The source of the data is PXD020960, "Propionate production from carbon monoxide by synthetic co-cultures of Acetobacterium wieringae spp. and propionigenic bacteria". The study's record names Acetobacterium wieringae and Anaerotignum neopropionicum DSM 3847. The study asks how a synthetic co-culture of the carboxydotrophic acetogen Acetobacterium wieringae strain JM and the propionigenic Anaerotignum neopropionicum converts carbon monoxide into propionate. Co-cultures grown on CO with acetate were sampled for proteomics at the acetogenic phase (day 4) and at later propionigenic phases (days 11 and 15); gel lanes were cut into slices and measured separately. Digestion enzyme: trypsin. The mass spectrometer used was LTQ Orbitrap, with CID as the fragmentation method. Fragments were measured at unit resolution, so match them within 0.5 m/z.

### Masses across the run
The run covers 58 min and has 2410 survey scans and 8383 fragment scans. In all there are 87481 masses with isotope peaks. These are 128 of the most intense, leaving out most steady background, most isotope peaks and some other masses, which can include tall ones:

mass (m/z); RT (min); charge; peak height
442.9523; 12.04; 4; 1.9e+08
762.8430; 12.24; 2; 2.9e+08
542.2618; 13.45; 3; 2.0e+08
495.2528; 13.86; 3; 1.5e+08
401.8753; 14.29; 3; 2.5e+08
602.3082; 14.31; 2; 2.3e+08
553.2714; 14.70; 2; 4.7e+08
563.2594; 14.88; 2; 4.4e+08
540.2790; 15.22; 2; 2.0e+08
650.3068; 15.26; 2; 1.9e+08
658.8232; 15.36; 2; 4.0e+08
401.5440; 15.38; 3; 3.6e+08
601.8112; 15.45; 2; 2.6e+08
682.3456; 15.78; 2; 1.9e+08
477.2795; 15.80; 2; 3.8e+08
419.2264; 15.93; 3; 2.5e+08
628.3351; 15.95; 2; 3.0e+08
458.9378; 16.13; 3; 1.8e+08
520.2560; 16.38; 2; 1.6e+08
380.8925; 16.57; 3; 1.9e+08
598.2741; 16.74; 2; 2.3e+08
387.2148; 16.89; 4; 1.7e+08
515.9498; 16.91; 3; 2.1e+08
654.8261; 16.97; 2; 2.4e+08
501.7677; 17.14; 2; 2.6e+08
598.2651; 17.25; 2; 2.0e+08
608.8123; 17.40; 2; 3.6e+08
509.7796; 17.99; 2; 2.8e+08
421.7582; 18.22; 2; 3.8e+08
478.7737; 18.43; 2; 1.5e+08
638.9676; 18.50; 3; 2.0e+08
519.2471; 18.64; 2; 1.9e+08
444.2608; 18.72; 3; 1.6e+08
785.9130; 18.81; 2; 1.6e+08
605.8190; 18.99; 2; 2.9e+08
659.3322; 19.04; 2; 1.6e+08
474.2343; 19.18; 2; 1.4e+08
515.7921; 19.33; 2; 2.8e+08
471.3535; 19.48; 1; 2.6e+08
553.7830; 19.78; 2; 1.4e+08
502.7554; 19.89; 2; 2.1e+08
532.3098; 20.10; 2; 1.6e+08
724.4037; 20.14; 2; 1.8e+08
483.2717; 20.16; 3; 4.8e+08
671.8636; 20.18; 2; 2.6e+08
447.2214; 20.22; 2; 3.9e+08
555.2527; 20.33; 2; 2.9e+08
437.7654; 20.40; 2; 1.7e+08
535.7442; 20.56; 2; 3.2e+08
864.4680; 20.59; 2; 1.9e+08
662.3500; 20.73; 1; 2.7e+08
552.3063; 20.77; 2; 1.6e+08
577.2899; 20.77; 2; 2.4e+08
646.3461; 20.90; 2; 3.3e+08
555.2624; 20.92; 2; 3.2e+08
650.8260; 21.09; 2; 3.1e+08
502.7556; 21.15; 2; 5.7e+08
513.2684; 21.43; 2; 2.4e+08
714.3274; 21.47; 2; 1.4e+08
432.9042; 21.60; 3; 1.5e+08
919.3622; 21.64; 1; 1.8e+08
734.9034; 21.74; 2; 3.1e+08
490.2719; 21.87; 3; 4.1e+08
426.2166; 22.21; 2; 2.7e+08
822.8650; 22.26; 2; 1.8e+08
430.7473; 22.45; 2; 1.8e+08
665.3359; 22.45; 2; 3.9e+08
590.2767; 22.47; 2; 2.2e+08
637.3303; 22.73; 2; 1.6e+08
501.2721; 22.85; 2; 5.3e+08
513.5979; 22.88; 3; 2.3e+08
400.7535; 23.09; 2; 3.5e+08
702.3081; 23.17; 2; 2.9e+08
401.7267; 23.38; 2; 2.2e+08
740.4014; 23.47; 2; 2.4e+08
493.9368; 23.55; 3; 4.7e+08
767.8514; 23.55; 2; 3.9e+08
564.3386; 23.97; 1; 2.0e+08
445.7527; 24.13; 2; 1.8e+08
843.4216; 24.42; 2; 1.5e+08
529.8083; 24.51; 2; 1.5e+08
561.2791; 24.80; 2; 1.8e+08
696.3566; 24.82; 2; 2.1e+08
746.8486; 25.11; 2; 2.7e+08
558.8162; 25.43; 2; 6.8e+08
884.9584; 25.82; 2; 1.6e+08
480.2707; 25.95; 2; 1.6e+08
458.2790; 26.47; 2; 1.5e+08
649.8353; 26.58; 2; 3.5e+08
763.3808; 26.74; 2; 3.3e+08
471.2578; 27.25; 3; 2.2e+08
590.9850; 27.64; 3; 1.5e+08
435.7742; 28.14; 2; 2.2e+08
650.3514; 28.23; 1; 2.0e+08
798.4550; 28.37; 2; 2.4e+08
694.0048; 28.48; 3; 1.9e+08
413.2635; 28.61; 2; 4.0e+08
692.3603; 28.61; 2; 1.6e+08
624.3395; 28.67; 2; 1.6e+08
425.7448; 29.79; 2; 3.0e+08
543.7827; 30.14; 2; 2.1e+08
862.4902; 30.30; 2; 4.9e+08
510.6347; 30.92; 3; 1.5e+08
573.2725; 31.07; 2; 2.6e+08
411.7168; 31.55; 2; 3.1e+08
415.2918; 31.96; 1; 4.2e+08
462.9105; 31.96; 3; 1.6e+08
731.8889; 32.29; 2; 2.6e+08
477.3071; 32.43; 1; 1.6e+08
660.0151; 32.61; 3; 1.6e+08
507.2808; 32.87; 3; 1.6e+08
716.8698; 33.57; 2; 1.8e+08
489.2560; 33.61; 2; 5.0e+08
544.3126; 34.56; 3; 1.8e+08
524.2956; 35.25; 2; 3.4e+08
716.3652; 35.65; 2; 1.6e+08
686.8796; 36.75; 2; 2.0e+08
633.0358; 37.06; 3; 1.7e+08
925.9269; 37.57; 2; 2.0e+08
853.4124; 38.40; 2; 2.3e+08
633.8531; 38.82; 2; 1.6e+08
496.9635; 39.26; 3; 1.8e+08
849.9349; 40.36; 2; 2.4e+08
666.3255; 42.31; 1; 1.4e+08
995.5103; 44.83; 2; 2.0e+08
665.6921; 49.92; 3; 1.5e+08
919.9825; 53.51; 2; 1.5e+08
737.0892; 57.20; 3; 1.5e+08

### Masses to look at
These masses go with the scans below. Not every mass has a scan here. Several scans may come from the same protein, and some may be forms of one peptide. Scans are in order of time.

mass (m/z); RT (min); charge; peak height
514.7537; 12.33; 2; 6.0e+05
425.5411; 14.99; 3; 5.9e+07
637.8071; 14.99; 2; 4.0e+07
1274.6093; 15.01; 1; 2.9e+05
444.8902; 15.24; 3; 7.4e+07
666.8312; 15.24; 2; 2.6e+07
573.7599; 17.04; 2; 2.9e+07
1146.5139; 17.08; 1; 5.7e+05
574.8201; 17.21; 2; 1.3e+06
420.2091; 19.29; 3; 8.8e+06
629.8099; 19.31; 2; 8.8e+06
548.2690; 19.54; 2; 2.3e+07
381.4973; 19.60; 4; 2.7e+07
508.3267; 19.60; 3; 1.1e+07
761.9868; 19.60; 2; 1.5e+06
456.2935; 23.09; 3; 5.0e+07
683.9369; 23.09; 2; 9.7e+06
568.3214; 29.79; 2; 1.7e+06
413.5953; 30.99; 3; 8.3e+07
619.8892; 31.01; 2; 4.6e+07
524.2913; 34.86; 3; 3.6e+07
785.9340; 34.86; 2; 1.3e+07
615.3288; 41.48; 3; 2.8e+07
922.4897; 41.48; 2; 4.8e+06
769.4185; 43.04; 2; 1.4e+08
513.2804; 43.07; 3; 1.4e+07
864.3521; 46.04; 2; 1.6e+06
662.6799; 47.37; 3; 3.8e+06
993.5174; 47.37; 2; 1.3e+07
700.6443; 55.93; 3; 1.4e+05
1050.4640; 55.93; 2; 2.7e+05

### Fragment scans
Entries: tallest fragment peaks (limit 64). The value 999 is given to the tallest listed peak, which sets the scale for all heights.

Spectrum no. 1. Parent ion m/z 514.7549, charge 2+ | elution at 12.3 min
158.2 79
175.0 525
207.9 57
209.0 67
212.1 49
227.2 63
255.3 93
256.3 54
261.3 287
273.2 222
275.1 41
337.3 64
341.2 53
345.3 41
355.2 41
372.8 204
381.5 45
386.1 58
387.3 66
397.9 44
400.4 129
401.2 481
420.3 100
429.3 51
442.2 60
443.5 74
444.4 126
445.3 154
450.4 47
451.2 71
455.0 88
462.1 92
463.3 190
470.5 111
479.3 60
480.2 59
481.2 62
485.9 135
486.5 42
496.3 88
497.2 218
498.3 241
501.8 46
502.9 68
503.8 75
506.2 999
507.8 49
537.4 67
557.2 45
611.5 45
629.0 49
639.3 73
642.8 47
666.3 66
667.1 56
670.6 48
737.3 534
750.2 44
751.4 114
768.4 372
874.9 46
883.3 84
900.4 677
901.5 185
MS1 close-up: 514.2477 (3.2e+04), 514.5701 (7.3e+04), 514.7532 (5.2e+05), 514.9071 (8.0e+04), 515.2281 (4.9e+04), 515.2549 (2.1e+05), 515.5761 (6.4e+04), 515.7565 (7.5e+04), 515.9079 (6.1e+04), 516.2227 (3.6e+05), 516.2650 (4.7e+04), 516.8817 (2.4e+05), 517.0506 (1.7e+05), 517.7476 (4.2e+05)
Interpretation: KYAEFENK
How sure: secure, 99%
Not ruled out: none in contention
Source protein: 3-deoxy-7-phosphoheptulonate synthase (aroF, A0A1F2PIE3)
Fragment annotation:
| m/z | ion |
|---|---|
| 506.2 | precursor-H2O^2 |
| 900.4 | y7 |
| 737.3 | y6 |
| 768.4 | b6 |
| 261.3 | y2 |
| 901.5 | y7 M+1 |
| 751.4 | b6-NH3 |
| 639.3 | b5 |
| 537.4 | y4 |
| 666.3 | y5 |
| 345.3 | b3-H2O |
| 275.1 | b2-NH3 |

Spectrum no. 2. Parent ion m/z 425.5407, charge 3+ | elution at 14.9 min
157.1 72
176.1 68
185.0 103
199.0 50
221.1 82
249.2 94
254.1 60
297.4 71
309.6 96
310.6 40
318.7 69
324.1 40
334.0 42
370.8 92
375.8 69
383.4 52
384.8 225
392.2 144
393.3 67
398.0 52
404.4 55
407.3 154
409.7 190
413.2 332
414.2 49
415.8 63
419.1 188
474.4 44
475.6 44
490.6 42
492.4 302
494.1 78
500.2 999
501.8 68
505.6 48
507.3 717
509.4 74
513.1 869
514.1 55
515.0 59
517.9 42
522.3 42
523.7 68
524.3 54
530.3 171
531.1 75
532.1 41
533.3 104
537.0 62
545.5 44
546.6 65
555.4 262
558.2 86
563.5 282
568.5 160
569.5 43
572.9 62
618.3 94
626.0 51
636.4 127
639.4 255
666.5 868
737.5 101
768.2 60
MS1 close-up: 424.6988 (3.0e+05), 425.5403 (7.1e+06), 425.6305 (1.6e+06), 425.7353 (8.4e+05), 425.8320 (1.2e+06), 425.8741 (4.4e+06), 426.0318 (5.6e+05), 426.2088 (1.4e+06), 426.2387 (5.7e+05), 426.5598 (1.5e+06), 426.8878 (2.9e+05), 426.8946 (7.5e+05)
Interpretation: KYAEFENKVM[+15.9949]
How sure: secure, 99%
Not ruled out: none in contention
Source protein: 3-deoxy-7-phosphoheptulonate synthase (aroF, A0A1F2PIE3)
Fragment annotation:
| m/z | ion |
|---|---|
| 507.3 | y4 |
| 492.4 | b4 or y8^2 |
| 555.4 | b9^2 |
| 639.4 | b5 |
| 384.8 | b6^2 |
| 392.2 | y6^2 |
| 636.4 | y5 |
| 370.8 | b9^3 |

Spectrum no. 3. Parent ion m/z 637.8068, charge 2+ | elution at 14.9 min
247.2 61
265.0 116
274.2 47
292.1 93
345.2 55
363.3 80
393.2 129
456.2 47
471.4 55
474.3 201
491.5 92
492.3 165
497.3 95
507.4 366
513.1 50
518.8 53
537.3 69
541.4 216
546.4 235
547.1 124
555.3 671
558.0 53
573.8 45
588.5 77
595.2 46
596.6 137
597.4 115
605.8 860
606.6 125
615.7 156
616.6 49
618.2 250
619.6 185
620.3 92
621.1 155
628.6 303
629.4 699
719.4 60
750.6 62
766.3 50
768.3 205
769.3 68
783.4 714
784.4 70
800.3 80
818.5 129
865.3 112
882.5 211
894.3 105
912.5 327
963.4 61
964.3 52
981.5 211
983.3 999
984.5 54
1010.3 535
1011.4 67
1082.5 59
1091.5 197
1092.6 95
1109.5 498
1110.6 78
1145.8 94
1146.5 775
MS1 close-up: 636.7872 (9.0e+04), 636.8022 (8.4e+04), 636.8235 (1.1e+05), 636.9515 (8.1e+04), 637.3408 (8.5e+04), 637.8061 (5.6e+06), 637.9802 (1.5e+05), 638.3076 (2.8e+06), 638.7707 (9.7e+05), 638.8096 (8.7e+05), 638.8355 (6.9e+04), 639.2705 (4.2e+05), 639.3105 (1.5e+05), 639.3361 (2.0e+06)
Relative to scan 1, this peptide measures about 246.10 Da heavier. Recurring here: scan 1's b6. Moved by the same mass: scan 1's y2 to 507.4 (y4 here), y4 to 783.4 (y6 here), y5 to 912.5 (y7 here), y6 to 983.3 (y8 here), y7 to 1146.5 (y9 here).
Interpretation: KYAEFENKVM[+15.9949]
How sure: secure, 99%
Not ruled out: none in contention
Source protein: 3-deoxy-7-phosphoheptulonate synthase (aroF, A0A1F2PIE3)
Fragment annotation:
| m/z | ion |
|---|---|
| 983.3 | y8 |
| 1146.5 | y9 |
| 783.4 | y6 |
| 555.3 | b9^2 |
| 1010.3 | b8 |
| 1109.5 | b9 |
| 507.4 | y4 |
| 912.5 | y7 |
| 628.6 | precursor-H2O^2 |
| 618.2 | y5-H2O |
| 882.5 | b7 |
| 768.3 | b6 |
| 474.3 | b4-H2O |
| 1091.5 | b9-H2O |
| 492.3 | b4 |
| 621.1 | b5-H2O |
| 393.2 | y3 |
| 265.0 | y2 |
| 865.3 | b7-NH3 |
| 894.3 | y7-H2O |
| 292.1 | b2 |
| 363.3 | b3 |
| 1110.6 | b9 M+1 |
| 784.4 | y6 M+1 |
| 769.3 | b6 M+1 |
| 1011.4 | b8 M+1 |
| 247.2 | y2-H2O |
| 345.2 | b3-H2O |
| 984.5 | y8 M+1 |
| 766.3 | y6-NH3 |
| 274.2 | b2-H2O |
| 573.8 | y9^2 |

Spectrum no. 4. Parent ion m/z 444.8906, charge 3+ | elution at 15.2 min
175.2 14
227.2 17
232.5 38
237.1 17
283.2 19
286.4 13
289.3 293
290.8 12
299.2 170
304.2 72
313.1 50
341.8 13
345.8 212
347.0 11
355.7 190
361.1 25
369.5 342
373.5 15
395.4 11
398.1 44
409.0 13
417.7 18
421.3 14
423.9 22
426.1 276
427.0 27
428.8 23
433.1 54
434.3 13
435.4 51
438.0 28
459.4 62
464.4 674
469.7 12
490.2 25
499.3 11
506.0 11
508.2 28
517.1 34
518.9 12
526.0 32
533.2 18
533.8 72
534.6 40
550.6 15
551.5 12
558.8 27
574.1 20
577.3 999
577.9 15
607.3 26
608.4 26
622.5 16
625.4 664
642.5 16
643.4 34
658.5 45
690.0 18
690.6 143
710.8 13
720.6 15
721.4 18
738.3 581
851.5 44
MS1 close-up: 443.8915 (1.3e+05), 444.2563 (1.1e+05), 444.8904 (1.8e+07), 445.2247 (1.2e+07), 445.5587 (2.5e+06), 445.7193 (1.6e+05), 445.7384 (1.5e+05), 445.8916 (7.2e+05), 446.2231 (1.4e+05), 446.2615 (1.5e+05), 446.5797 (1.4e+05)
Interpretation: EGNDKVILC[+57.0215]ER
How sure: secure, 99%
Not ruled out: none in contention
Source protein: 3-deoxy-7-phosphoheptulonate synthase (aroF, A0A1F2PIE3)
Fragment annotation:
| m/z | ion |
|---|---|
| 577.3 | y4 |
| 464.4 | y3 |
| 625.4 | b6-H2O |
| 289.3 | y4^2 |
| 345.8 | y5^2 |
| 690.6 | y5 |
| 304.2 | y2 |
| 459.4 | y7^2 |
| 435.4 | b8^2 |
| 643.4 | b6 |
| 517.1 | y8^2 |
| 574.1 | y9^2 |

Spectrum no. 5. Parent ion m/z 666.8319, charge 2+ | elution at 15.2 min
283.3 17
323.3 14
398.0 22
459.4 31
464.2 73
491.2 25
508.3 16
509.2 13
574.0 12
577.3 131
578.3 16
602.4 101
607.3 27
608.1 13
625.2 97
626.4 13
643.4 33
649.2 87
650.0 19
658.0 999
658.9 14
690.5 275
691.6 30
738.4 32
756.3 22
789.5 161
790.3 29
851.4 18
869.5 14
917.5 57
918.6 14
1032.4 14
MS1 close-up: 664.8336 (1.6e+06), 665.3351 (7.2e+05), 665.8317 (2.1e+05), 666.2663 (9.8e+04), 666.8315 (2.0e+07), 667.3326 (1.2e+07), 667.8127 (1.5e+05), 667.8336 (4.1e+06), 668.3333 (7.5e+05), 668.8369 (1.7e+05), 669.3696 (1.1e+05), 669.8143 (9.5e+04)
The same neutral mass as scan 4, at another charge and at about the same time. Shared peaks include scan 4's b6, y3, y4, y5 and y7^2.
Interpretation: EGNDKVILC[+57.0215]ER
How sure: secure, 99%
Not ruled out: none in contention
Source protein: 3-deoxy-7-phosphoheptulonate synthase (aroF, A0A1F2PIE3)
Fragment annotation:
| m/z | ion |
|---|---|
| 658.0 | precursor-H2O^2 |
| 690.5 | y5 |
| 789.5 | y6 |
| 577.3 | y4 |
| 602.4 | y10^2 |
| 625.2 | b6-H2O |
| 464.2 | y3 |
| 917.5 | y7 |
| 643.4 | b6 |
| 738.4 | b7-H2O |
| 459.4 | y7^2 |
| 691.6 | y5 M+1 |
| 790.3 | y6 M+1 |
| 398.0 | b4-H2O |
| 756.3 | b7 |
| 851.4 | b8-H2O |
| 578.3 | y4 M+1 |
| 869.5 | b8 |
| 918.6 | y7 M+1 |

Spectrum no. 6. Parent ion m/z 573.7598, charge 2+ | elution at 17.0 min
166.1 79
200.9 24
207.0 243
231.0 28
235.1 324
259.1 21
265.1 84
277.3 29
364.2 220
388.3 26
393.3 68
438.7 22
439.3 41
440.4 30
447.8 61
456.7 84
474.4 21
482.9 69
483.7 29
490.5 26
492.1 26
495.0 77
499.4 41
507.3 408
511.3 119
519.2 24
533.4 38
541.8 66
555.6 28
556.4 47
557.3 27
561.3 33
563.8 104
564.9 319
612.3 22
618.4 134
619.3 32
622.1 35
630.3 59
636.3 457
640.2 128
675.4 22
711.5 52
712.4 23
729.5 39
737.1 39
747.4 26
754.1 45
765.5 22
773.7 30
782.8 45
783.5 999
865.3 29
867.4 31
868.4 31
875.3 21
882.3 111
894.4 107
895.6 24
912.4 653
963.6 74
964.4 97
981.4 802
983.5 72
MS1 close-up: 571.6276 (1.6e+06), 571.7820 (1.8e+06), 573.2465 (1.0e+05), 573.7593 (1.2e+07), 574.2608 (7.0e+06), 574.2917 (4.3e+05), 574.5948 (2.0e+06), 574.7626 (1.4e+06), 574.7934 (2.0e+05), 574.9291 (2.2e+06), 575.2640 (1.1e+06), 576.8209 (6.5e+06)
Against scan 3, this peptide measures about 128.09 Da lighter. Recurring here: scan 3's y2, y3, y4, y6, y7 and y8. Moved by the same mass: that scan's b3 to 235.1 (b2 here), b4 to 364.2 (b3 here), b6 to 640.2 (b5 here), b8 to 882.3 (b7 here), b9 to 981.4 (b8 here).
Interpretation: YAEFENKVM[+15.9949]
How sure: secure, 99%
Not ruled out: none in contention
Source protein: 3-deoxy-7-phosphoheptulonate synthase (aroF, A0A1F2PIE3)
Fragment annotation:
| m/z | ion |
|---|---|
| 783.5 | y6 |
| 981.4 | b8 |
| 912.4 | y7 |
| 636.3 | y5 |
| 507.3 | y4 |
| 235.1 | b2 |
| 564.9 | precursor-H2O^2 |
| 207.0 | a2 |
| 364.2 | b3 |
| 618.4 | y5-H2O |
| 640.2 | b5 |
| 511.3 | b4 |
| 882.3 | b7 |
| 894.4 | y7-H2O |
| 964.4 | b8-NH3 |
| 265.1 | y2 |
| 456.7 | y7^2 |
| 166.1 | y1 |
| 963.6 | b8-H2O |
| 983.5 | y8 |
| 393.3 | y3 |
| 865.3 | b7-NH3 |
| 895.6 | y7-H2O M+1 |
| 765.5 | y6-H2O |

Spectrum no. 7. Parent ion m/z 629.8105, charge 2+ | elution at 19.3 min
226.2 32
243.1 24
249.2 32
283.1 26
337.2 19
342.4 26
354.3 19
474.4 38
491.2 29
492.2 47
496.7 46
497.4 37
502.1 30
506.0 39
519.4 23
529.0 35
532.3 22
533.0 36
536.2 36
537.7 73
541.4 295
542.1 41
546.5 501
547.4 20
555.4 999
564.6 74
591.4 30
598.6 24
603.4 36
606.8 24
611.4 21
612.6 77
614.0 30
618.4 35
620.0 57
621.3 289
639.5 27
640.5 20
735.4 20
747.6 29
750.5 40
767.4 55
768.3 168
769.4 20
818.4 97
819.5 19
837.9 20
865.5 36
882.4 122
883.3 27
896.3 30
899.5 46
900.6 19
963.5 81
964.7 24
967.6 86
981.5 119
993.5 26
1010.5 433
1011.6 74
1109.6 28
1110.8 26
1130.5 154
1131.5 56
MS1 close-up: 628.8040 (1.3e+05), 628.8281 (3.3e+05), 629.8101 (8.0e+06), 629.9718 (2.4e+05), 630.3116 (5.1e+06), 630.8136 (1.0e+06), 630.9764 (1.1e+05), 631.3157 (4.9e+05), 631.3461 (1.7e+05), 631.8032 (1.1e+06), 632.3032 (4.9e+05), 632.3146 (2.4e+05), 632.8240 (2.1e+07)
Compared with scan 3, the neutral mass is about 15.99 Da lighter. Recurring here: scan 3's b4, b6, b7, b8, b9 and b9^2. Shifted by that mass: that scan's y2 to 249.2, y4 to 491.2, y6 to 767.4, y8 to 967.6, y9 to 1130.5.
Interpretation: KYAEFENKVM
How sure: secure, 99%
Not ruled out: none in contention
Source protein: 3-deoxy-7-phosphoheptulonate synthase (aroF, A0A1F2PIE3)
Fragment annotation:
| m/z | ion |
|---|---|
| 555.4 | b9^2 |
| 546.5 | b9-H2O^2 |
| 1010.5 | b8 |
| 768.3 | b6 |
| 1130.5 | y9 |
| 882.4 | b7 |
| 967.6 | y8 |
| 1011.6 | b8 M+1 |
| 1131.5 | y9 M+1 |
| 767.4 | y6 |
| 492.2 | b4 |
| 249.2 | y2 |
| 491.2 | y4 |
| 1109.6 | b9 |
| 883.3 | b7 M+1 |
| 993.5 | b8-NH3 |
| 769.4 | b6 M+1 |

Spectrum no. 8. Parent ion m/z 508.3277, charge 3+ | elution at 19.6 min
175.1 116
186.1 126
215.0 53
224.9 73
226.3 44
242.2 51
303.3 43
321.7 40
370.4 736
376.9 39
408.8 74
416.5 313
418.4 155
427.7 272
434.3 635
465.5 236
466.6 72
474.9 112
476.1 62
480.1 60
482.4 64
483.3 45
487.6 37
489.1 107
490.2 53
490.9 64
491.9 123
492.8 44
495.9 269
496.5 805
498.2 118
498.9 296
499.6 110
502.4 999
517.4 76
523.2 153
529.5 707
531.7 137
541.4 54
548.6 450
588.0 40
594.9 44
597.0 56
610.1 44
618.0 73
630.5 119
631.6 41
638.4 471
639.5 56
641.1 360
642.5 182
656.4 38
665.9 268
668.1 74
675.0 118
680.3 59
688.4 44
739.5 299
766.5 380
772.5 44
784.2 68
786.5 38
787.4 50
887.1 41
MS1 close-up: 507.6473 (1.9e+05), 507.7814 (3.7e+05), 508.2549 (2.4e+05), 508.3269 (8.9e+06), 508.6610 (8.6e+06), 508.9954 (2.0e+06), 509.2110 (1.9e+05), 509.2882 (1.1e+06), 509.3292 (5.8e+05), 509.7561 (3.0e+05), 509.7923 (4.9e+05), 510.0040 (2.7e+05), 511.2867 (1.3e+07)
Interpretation: ELGKIDKPILLKR
How sure: secure, 99%
Not ruled out: none in contention
Source protein: 3-deoxy-7-phosphoheptulonate synthase (aroF, A0A1F2PIE3)
Fragment annotation:
| m/z | ion |
|---|---|
| 502.4 | precursor-H2O^3 |
| 370.4 | y6^2 |
| 529.5 | y4 |
| 434.3 | y7^2 |
| 548.6 | y9^2 |
| 641.1 | y11^2 |
| 416.5 | y3 |
| 739.5 | y6 |
| 427.7 | y11^3 |
| 465.5 | y12^3 |
| 642.5 | y5 |
| 491.9 | y8^2 |
| 675.0 | b12^2 |
| 498.2 | b9^2 |
| 175.1 | y1 |
| 489.1 | b9-H2O^2 |
| 541.4 | b5 |
| 303.3 | y2 |
| 656.4 | b6 |

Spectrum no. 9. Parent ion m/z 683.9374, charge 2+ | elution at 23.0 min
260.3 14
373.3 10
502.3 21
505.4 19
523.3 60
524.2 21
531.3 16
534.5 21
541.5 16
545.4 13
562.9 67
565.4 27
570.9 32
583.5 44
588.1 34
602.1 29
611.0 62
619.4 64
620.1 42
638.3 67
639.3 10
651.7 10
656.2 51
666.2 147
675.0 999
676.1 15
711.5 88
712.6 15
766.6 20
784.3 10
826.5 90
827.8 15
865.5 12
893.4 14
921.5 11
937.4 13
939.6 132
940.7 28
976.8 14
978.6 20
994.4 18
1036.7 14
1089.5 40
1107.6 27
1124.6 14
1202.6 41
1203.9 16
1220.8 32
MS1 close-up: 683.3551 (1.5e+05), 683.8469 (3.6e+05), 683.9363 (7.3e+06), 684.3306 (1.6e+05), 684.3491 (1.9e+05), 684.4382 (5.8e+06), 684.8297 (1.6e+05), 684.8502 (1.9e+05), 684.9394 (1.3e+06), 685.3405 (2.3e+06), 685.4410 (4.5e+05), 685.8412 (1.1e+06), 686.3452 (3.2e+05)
Relative to scan 8, this peptide measures about 156.10 Da lighter. Recurring here: that scan's b6. Shifted by that mass, divided by the ion's charge: that scan's y6 to 583.5 (y5 here), y11^2 to 562.9 (y10^2 here).
Interpretation: ELGKIDKPILLK
How sure: secure, 99%
Not ruled out: none in contention
Source protein: 3-deoxy-7-phosphoheptulonate synthase (aroF, A0A1F2PIE3)
Fragment annotation:
| m/z | ion |
|---|---|
| 675.0 | precursor-H2O^2 |
| 939.6 | y8 |
| 826.5 | y7 |
| 711.5 | y6 |
| 638.3 | b6-H2O |
| 562.9 | y10^2 |
| 619.4 | y11^2 |
| 523.3 | b5-H2O |
| 656.2 | b6 |
| 583.5 | y5 |
| 1202.6 | b11-H2O |
| 940.7 | y8 M+1 |
| 565.4 | y5-H2O |
| 534.5 | y9^2 |
| 712.6 | y6 M+1 |

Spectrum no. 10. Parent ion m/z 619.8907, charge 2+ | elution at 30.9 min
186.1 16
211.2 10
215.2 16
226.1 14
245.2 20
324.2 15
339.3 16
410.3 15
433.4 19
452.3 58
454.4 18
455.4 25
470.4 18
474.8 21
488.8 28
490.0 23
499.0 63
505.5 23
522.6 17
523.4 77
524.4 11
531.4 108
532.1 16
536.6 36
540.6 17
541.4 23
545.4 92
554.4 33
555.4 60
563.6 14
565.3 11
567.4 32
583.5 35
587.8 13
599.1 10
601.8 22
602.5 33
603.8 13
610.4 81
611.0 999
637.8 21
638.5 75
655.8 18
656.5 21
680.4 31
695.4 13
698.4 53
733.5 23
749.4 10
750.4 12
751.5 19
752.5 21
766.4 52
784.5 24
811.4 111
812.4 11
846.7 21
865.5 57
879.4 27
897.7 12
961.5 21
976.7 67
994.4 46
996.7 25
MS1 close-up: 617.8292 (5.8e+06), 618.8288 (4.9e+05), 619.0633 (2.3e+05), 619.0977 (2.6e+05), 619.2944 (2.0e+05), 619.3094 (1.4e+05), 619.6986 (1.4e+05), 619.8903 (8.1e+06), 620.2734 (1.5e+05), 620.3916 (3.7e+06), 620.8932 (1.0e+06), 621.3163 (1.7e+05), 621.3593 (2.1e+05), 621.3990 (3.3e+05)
Relative to scan 9, the neutral mass is about 128.09 Da lighter. Recurring here: that scan's b6. Moved by the same mass, divided by the ion's charge: scan 9's y5 to 455.4 (y4 here), y6 to 583.5 (y5 here), y7 to 698.4 (y6 here), y8 to 811.4 (y7 here), y10^2 to 499.0 (y9^2 here).
Interpretation: ELGKIDKPILL
How sure: secure, 99%
Not ruled out: none in contention
Source protein: 3-deoxy-7-phosphoheptulonate synthase (aroF, A0A1F2PIE3)
Fragment annotation:
| m/z | ion |
|---|---|
| 611.0 | precursor-H2O^2 |
| 811.4 | y7 |
| 545.4 | b10-H2O^2 |
| 523.4 | b5-H2O |
| 976.7 | b9-H2O |
| 499.0 | y9^2 |
| 555.4 | y10^2 |
| 698.4 | y6 |
| 766.4 | b7-H2O |
| 994.4 | b9 |
| 583.5 | y5 |
| 680.4 | y6-H2O |
| 996.7 | y9 |
| 455.4 | y4 |
| 784.5 | b7 |
| 541.4 | b5 |
| 656.5 | b6 |
| 245.2 | y2 |
| 812.4 | y7 M+1 |

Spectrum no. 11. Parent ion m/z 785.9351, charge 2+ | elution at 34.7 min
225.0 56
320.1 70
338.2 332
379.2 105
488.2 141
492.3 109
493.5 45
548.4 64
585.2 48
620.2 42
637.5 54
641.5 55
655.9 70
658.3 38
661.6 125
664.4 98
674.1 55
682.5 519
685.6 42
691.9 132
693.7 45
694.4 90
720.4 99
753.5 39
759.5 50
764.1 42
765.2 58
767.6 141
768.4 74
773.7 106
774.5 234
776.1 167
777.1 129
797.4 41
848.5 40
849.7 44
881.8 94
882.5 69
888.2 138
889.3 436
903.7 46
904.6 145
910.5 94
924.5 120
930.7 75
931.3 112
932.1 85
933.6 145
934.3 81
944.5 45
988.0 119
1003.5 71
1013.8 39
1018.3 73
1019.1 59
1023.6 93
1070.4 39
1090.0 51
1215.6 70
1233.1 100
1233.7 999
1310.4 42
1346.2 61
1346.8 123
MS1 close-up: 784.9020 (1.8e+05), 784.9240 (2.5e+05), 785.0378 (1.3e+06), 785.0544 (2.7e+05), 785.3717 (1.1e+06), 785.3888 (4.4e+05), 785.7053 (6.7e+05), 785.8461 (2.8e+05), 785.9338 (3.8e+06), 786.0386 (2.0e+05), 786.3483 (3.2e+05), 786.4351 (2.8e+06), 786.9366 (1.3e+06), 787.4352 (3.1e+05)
Interpretation: SHLPIIIDPSHATGL
How sure: secure, 99%
Not ruled out: none in contention
Source protein: 3-deoxy-7-phosphoheptulonate synthase (aroF, A0A1F2PIE3)
Fragment annotation:
| m/z | ion |
|---|---|
| 1233.7 | y12 |
| 682.5 | y7 |
| 338.2 | b3 |
| 774.5 | b7 |
| 691.9 | b13^2 |
| 661.6 | b6 |
| 1346.8 | y13 |
| 720.4 | b14^2 |
| 664.4 | y7-H2O |
| 910.5 | y9 |
| 1023.6 | y10 |
| 320.1 | b3-H2O |
| 1215.6 | y12-H2O |
| 548.4 | b5 |
| 225.0 | b2 |
| 674.1 | y13^2 |
| 585.2 | y6 |
| 797.4 | y8 |

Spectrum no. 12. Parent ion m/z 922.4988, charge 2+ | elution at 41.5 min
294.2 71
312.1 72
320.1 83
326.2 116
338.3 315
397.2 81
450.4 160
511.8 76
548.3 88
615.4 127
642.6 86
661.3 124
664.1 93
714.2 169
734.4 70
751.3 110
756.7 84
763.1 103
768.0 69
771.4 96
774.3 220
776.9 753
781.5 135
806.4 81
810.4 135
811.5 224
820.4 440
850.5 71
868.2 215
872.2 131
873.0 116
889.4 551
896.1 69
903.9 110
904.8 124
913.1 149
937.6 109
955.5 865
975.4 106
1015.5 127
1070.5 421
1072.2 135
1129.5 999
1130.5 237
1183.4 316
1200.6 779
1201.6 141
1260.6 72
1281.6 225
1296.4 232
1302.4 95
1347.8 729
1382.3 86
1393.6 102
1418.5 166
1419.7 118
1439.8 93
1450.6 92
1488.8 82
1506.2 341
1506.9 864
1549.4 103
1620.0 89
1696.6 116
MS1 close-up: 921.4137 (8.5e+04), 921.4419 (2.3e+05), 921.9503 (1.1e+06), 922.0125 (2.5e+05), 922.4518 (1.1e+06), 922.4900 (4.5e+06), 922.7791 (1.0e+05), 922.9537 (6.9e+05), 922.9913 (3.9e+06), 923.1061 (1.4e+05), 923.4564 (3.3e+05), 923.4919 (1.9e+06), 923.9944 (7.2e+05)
Compared with scan 11, the neutral mass is about 273.13 Da heavier. The peaks in common include that scan's b3, b5, b6 and b7. Moved by the same mass: scan 11's y7 to 955.5 (y9 here), y8 to 1070.5 (y10 here), y9 to 1183.4 (y11 here), y10 to 1296.4 (y12 here), y12 to 1506.9 (y14 here).
Interpretation: SHLPIIIDPSHATGLSW
How sure: probable, 90%
Not ruled out: none in contention
Source protein: 3-deoxy-7-phosphoheptulonate synthase (aroF, A0A1F2PIE3)
Fragment annotation:
| m/z | ion |
|---|---|
| 955.5 | y9 |
| 1506.9 | y14 |
| 776.9 | b15^2 |
| 889.4 | b8 |
| 820.4 | b16^2 |
| 1070.5 | y10 |
| 1183.4 | y11 |
| 338.3 | b3 |
| 1296.4 | y12 |
| 1281.6 | b12 |
| 774.3 | b7 |
| 810.4 | y15^2 |
| 661.3 | b6 |
| 771.4 | y7 |
| 1439.8 | b14 |
| 1620.0 | y15 |
| 548.3 | b5 |
| 320.1 | b3-H2O |
| 1488.8 | y14-H2O |
| 768.0 | b15-H2O^2 |

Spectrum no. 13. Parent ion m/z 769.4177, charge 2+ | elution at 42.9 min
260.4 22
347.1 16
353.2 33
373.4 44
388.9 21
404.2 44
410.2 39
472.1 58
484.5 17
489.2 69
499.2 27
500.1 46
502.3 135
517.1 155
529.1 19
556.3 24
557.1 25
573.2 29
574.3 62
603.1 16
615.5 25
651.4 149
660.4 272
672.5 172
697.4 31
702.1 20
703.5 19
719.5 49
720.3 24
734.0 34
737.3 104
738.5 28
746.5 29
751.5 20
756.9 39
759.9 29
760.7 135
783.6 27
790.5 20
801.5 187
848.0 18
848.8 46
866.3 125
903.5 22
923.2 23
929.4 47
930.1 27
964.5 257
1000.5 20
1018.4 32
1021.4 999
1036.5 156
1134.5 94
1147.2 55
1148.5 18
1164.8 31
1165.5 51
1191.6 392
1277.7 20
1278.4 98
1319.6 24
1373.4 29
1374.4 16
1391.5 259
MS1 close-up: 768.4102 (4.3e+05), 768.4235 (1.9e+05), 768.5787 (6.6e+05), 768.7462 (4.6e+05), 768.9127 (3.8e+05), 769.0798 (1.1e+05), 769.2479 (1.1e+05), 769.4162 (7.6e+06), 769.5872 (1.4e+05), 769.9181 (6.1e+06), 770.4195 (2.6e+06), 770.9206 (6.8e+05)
Interpretation: AFQGLGYEGLELLK
How sure: secure, 99%
Not ruled out: none in contention
Source protein: 3-deoxy-7-phosphoheptulonate synthase (aroF, A0A1F2PIE3)
Fragment annotation:
| m/z | ion |
|---|---|
| 1021.4 | y9 |
| 1191.6 | y11 |
| 660.4 | y12^2 |
| 1391.5 | b13 |
| 964.5 | y8 |
| 801.5 | y7 |
| 672.5 | y6 |
| 1036.5 | b10 |
| 517.1 | b5 |
| 651.4 | y12-H2O^2 |
| 502.3 | y4 |
| 760.7 | precursor-H2O^2 |
| 866.3 | b8 |
| 737.3 | b7 |
| 1278.4 | b12 |
| 1134.5 | y10 |
| 489.2 | a5 |
| 574.3 | b6 |
| 1165.5 | b11 |
| 719.5 | b7-H2O |
| 500.1 | b5-NH3 |
| 373.4 | y3 |
| 404.2 | b4 |
| 734.0 | y13^2 |
| 1018.4 | b10-H2O |
| 499.2 | b5-H2O |
| 557.1 | b6-NH3 |
| 615.5 | y5 |
| 1319.6 | y12 |
| 556.3 | b6-H2O |
| 923.2 | b9 |
| 347.1 | b3 |

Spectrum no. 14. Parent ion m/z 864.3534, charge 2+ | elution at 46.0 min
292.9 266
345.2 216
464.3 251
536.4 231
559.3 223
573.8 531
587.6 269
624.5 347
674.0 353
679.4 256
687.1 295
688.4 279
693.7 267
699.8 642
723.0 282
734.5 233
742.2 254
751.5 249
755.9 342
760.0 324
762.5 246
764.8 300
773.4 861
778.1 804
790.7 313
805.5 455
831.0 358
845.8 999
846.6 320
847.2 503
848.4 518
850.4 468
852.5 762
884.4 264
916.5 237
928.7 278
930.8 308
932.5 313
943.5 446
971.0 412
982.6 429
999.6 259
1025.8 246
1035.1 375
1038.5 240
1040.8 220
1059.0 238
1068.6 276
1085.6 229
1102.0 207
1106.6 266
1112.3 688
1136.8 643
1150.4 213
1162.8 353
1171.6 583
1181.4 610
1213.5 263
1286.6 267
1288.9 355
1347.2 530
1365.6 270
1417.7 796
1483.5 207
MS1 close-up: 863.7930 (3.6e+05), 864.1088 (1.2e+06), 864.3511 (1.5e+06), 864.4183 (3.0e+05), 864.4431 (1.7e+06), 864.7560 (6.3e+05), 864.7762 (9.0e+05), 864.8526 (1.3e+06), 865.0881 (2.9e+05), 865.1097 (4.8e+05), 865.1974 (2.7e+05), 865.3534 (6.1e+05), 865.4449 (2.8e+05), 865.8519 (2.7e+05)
Interpretation: GMSSTMQEFLM[+15.9949]SAEY
How sure: uncertain, 45%
Not ruled out: none in contention
Source protein: 3-deoxy-7-phosphoheptulonate synthase (aroF, A0A1F2PIE3), if the peptide is right
Fragment annotation:
| m/z | ion |
|---|---|
| 1417.7 | b13 |
| 852.5 | b8 |
| 1365.6 | y11 |
| 999.6 | b9 |
| 464.3 | b5 |
| 345.2 | b4-H2O |

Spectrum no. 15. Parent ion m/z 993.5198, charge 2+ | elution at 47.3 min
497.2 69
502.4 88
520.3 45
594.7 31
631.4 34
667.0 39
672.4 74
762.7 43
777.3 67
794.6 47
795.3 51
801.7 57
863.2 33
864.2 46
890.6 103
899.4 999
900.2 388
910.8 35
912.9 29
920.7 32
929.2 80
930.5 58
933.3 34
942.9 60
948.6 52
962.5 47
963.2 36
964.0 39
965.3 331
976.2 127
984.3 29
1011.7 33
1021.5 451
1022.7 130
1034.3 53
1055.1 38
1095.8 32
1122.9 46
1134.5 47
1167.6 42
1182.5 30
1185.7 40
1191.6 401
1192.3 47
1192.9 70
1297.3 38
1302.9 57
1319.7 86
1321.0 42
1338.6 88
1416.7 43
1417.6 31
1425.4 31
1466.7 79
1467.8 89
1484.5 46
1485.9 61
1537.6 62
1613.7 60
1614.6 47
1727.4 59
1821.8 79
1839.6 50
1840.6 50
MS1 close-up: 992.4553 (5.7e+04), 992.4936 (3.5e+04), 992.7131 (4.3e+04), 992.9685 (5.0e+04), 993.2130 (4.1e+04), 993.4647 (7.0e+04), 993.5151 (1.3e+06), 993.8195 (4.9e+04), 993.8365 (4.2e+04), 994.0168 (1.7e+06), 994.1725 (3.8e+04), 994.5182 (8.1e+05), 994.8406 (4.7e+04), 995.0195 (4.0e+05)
Relative to scan 13, the neutral mass is about 448.20 Da heavier. The peaks in common include that scan's y4, y6, y9, y10, y11 and y12. Moved by the same mass: scan 13's b3 to 795.3 (b7 here), b5 to 965.3 (b9 here), b7 to 1185.7 (b11 here), b10 to 1484.5 (b14 here), b11 to 1613.7 (b15 here).
Interpretation: TSPYAFQGLGYEGLELLK
How sure: secure, 99%
Not ruled out: none in contention
Source protein: 3-deoxy-7-phosphoheptulonate synthase (aroF, A0A1F2PIE3)
Fragment annotation:
| m/z | ion |
|---|---|
| 899.4 | y16^2 |
| 1021.5 | y9 |
| 1191.6 | y11 |
| 965.3 | b9 |
| 890.6 | y16-H2O^2 |
| 1467.8 | b14-NH3 |
| 502.4 | y4 |
| 1319.7 | y12 |
| 1821.8 | b17-H2O |
| 672.4 | y6 |
| 777.3 | b7-H2O |
| 942.9 | y17^2 |
| 1613.7 | b15 |
| 795.3 | b7 |
| 1614.6 | b15 M+1 |
| 1134.5 | y10 |
| 1484.5 | b14 |
| 520.3 | b5 |
| 1167.6 | b11-H2O |
| 1185.7 | b11 |

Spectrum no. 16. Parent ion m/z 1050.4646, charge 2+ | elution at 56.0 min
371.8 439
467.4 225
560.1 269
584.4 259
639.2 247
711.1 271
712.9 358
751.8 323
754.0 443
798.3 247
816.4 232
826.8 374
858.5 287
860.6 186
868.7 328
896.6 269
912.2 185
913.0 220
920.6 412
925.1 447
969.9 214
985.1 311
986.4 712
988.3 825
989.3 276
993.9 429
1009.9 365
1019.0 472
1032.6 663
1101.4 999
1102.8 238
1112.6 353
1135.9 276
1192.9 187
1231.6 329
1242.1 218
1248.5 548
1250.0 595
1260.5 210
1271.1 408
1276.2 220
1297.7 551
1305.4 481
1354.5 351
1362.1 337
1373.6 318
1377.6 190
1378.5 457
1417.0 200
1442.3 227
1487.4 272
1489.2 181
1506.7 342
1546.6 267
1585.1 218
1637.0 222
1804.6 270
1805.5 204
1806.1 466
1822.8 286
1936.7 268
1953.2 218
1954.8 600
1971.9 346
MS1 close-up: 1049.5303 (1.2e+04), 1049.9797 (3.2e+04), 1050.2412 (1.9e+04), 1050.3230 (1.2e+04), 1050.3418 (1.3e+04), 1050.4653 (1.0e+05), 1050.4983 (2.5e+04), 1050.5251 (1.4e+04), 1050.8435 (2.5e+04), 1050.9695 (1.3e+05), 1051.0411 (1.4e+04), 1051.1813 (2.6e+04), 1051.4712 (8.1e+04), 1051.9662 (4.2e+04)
Interpretation: GMSSTMQEFLM[+15.9949]SAEYIMK
How sure: secure, 99%
Not ruled out: none in contention
Source protein: 3-deoxy-7-phosphoheptulonate synthase (aroF, A0A1F2PIE3)
Fragment annotation:
| m/z | ion |
|---|---|
| 1101.4 | y9 |
| 988.3 | y8 |
| 1248.5 | y10 |
| 1822.8 | b16 |
| 989.3 | y8 M+1 |
| 1804.6 | b16-H2O |
| 1936.7 | b17-NH3 |
| 1546.6 | b14 |
| 913.0 | y15^2 |
| 1805.5 | b16-H2O M+1 |
| 1377.6 | y11 |

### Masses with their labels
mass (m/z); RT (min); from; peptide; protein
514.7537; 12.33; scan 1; KYAEFENK; aroF
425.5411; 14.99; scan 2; KYAEFENKVM[+15.9949]; aroF
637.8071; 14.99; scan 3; KYAEFENKVM[+15.9949]; aroF
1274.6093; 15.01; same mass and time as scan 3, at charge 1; KYAEFENKVM[+15.9949]; aroF
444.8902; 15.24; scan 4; EGNDKVILC[+57.0215]ER; aroF
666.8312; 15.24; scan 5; EGNDKVILC[+57.0215]ER; aroF
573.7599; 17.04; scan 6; YAEFENKVM[+15.9949]; aroF
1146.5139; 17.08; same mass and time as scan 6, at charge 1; YAEFENKVM[+15.9949]; aroF
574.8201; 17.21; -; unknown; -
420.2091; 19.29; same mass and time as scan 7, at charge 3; KYAEFENKVM; aroF
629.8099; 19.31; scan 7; KYAEFENKVM; aroF
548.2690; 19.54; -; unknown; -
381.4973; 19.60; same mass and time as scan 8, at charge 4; ELGKIDKPILLKR; aroF
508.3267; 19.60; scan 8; ELGKIDKPILLKR; aroF
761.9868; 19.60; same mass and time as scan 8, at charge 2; ELGKIDKPILLKR; aroF
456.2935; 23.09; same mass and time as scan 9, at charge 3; ELGKIDKPILLK; aroF
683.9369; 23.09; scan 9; ELGKIDKPILLK; aroF
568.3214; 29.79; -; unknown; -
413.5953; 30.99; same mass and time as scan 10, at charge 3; ELGKIDKPILL; aroF
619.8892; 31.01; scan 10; ELGKIDKPILL; aroF
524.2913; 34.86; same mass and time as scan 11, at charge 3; SHLPIIIDPSHATGL; aroF
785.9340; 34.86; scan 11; SHLPIIIDPSHATGL; aroF
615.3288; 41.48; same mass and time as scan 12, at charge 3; SHLPIIIDPSHATGLSW; aroF
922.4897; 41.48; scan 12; SHLPIIIDPSHATGLSW; aroF
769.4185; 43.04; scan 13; AFQGLGYEGLELLK; aroF
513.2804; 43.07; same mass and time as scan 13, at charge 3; AFQGLGYEGLELLK; aroF
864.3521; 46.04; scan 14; GMSSTMQEFLM[+15.9949]SAEY (only a guess); aroF, if the peptide is right
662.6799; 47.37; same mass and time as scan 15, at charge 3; TSPYAFQGLGYEGLELLK; aroF
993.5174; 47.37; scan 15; TSPYAFQGLGYEGLELLK; aroF
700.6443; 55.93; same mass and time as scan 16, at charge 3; GMSSTMQEFLM[+15.9949]SAEYIMK; aroF
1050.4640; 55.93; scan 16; GMSSTMQEFLM[+15.9949]SAEYIMK; aroF

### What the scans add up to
- Scans 1, 2, 3, 4, 5, 6, 7, 8, 9, 10, 11, 12, 13, 15 and 16: 12 peptides of 3-deoxy-7-phosphoheptulonate synthase (aroF, A0A1F2PIE3). These scans cover residues 134-151, 195-236, 261-277 and 327-336 of its 336 residues. Scan 14 may belong here too.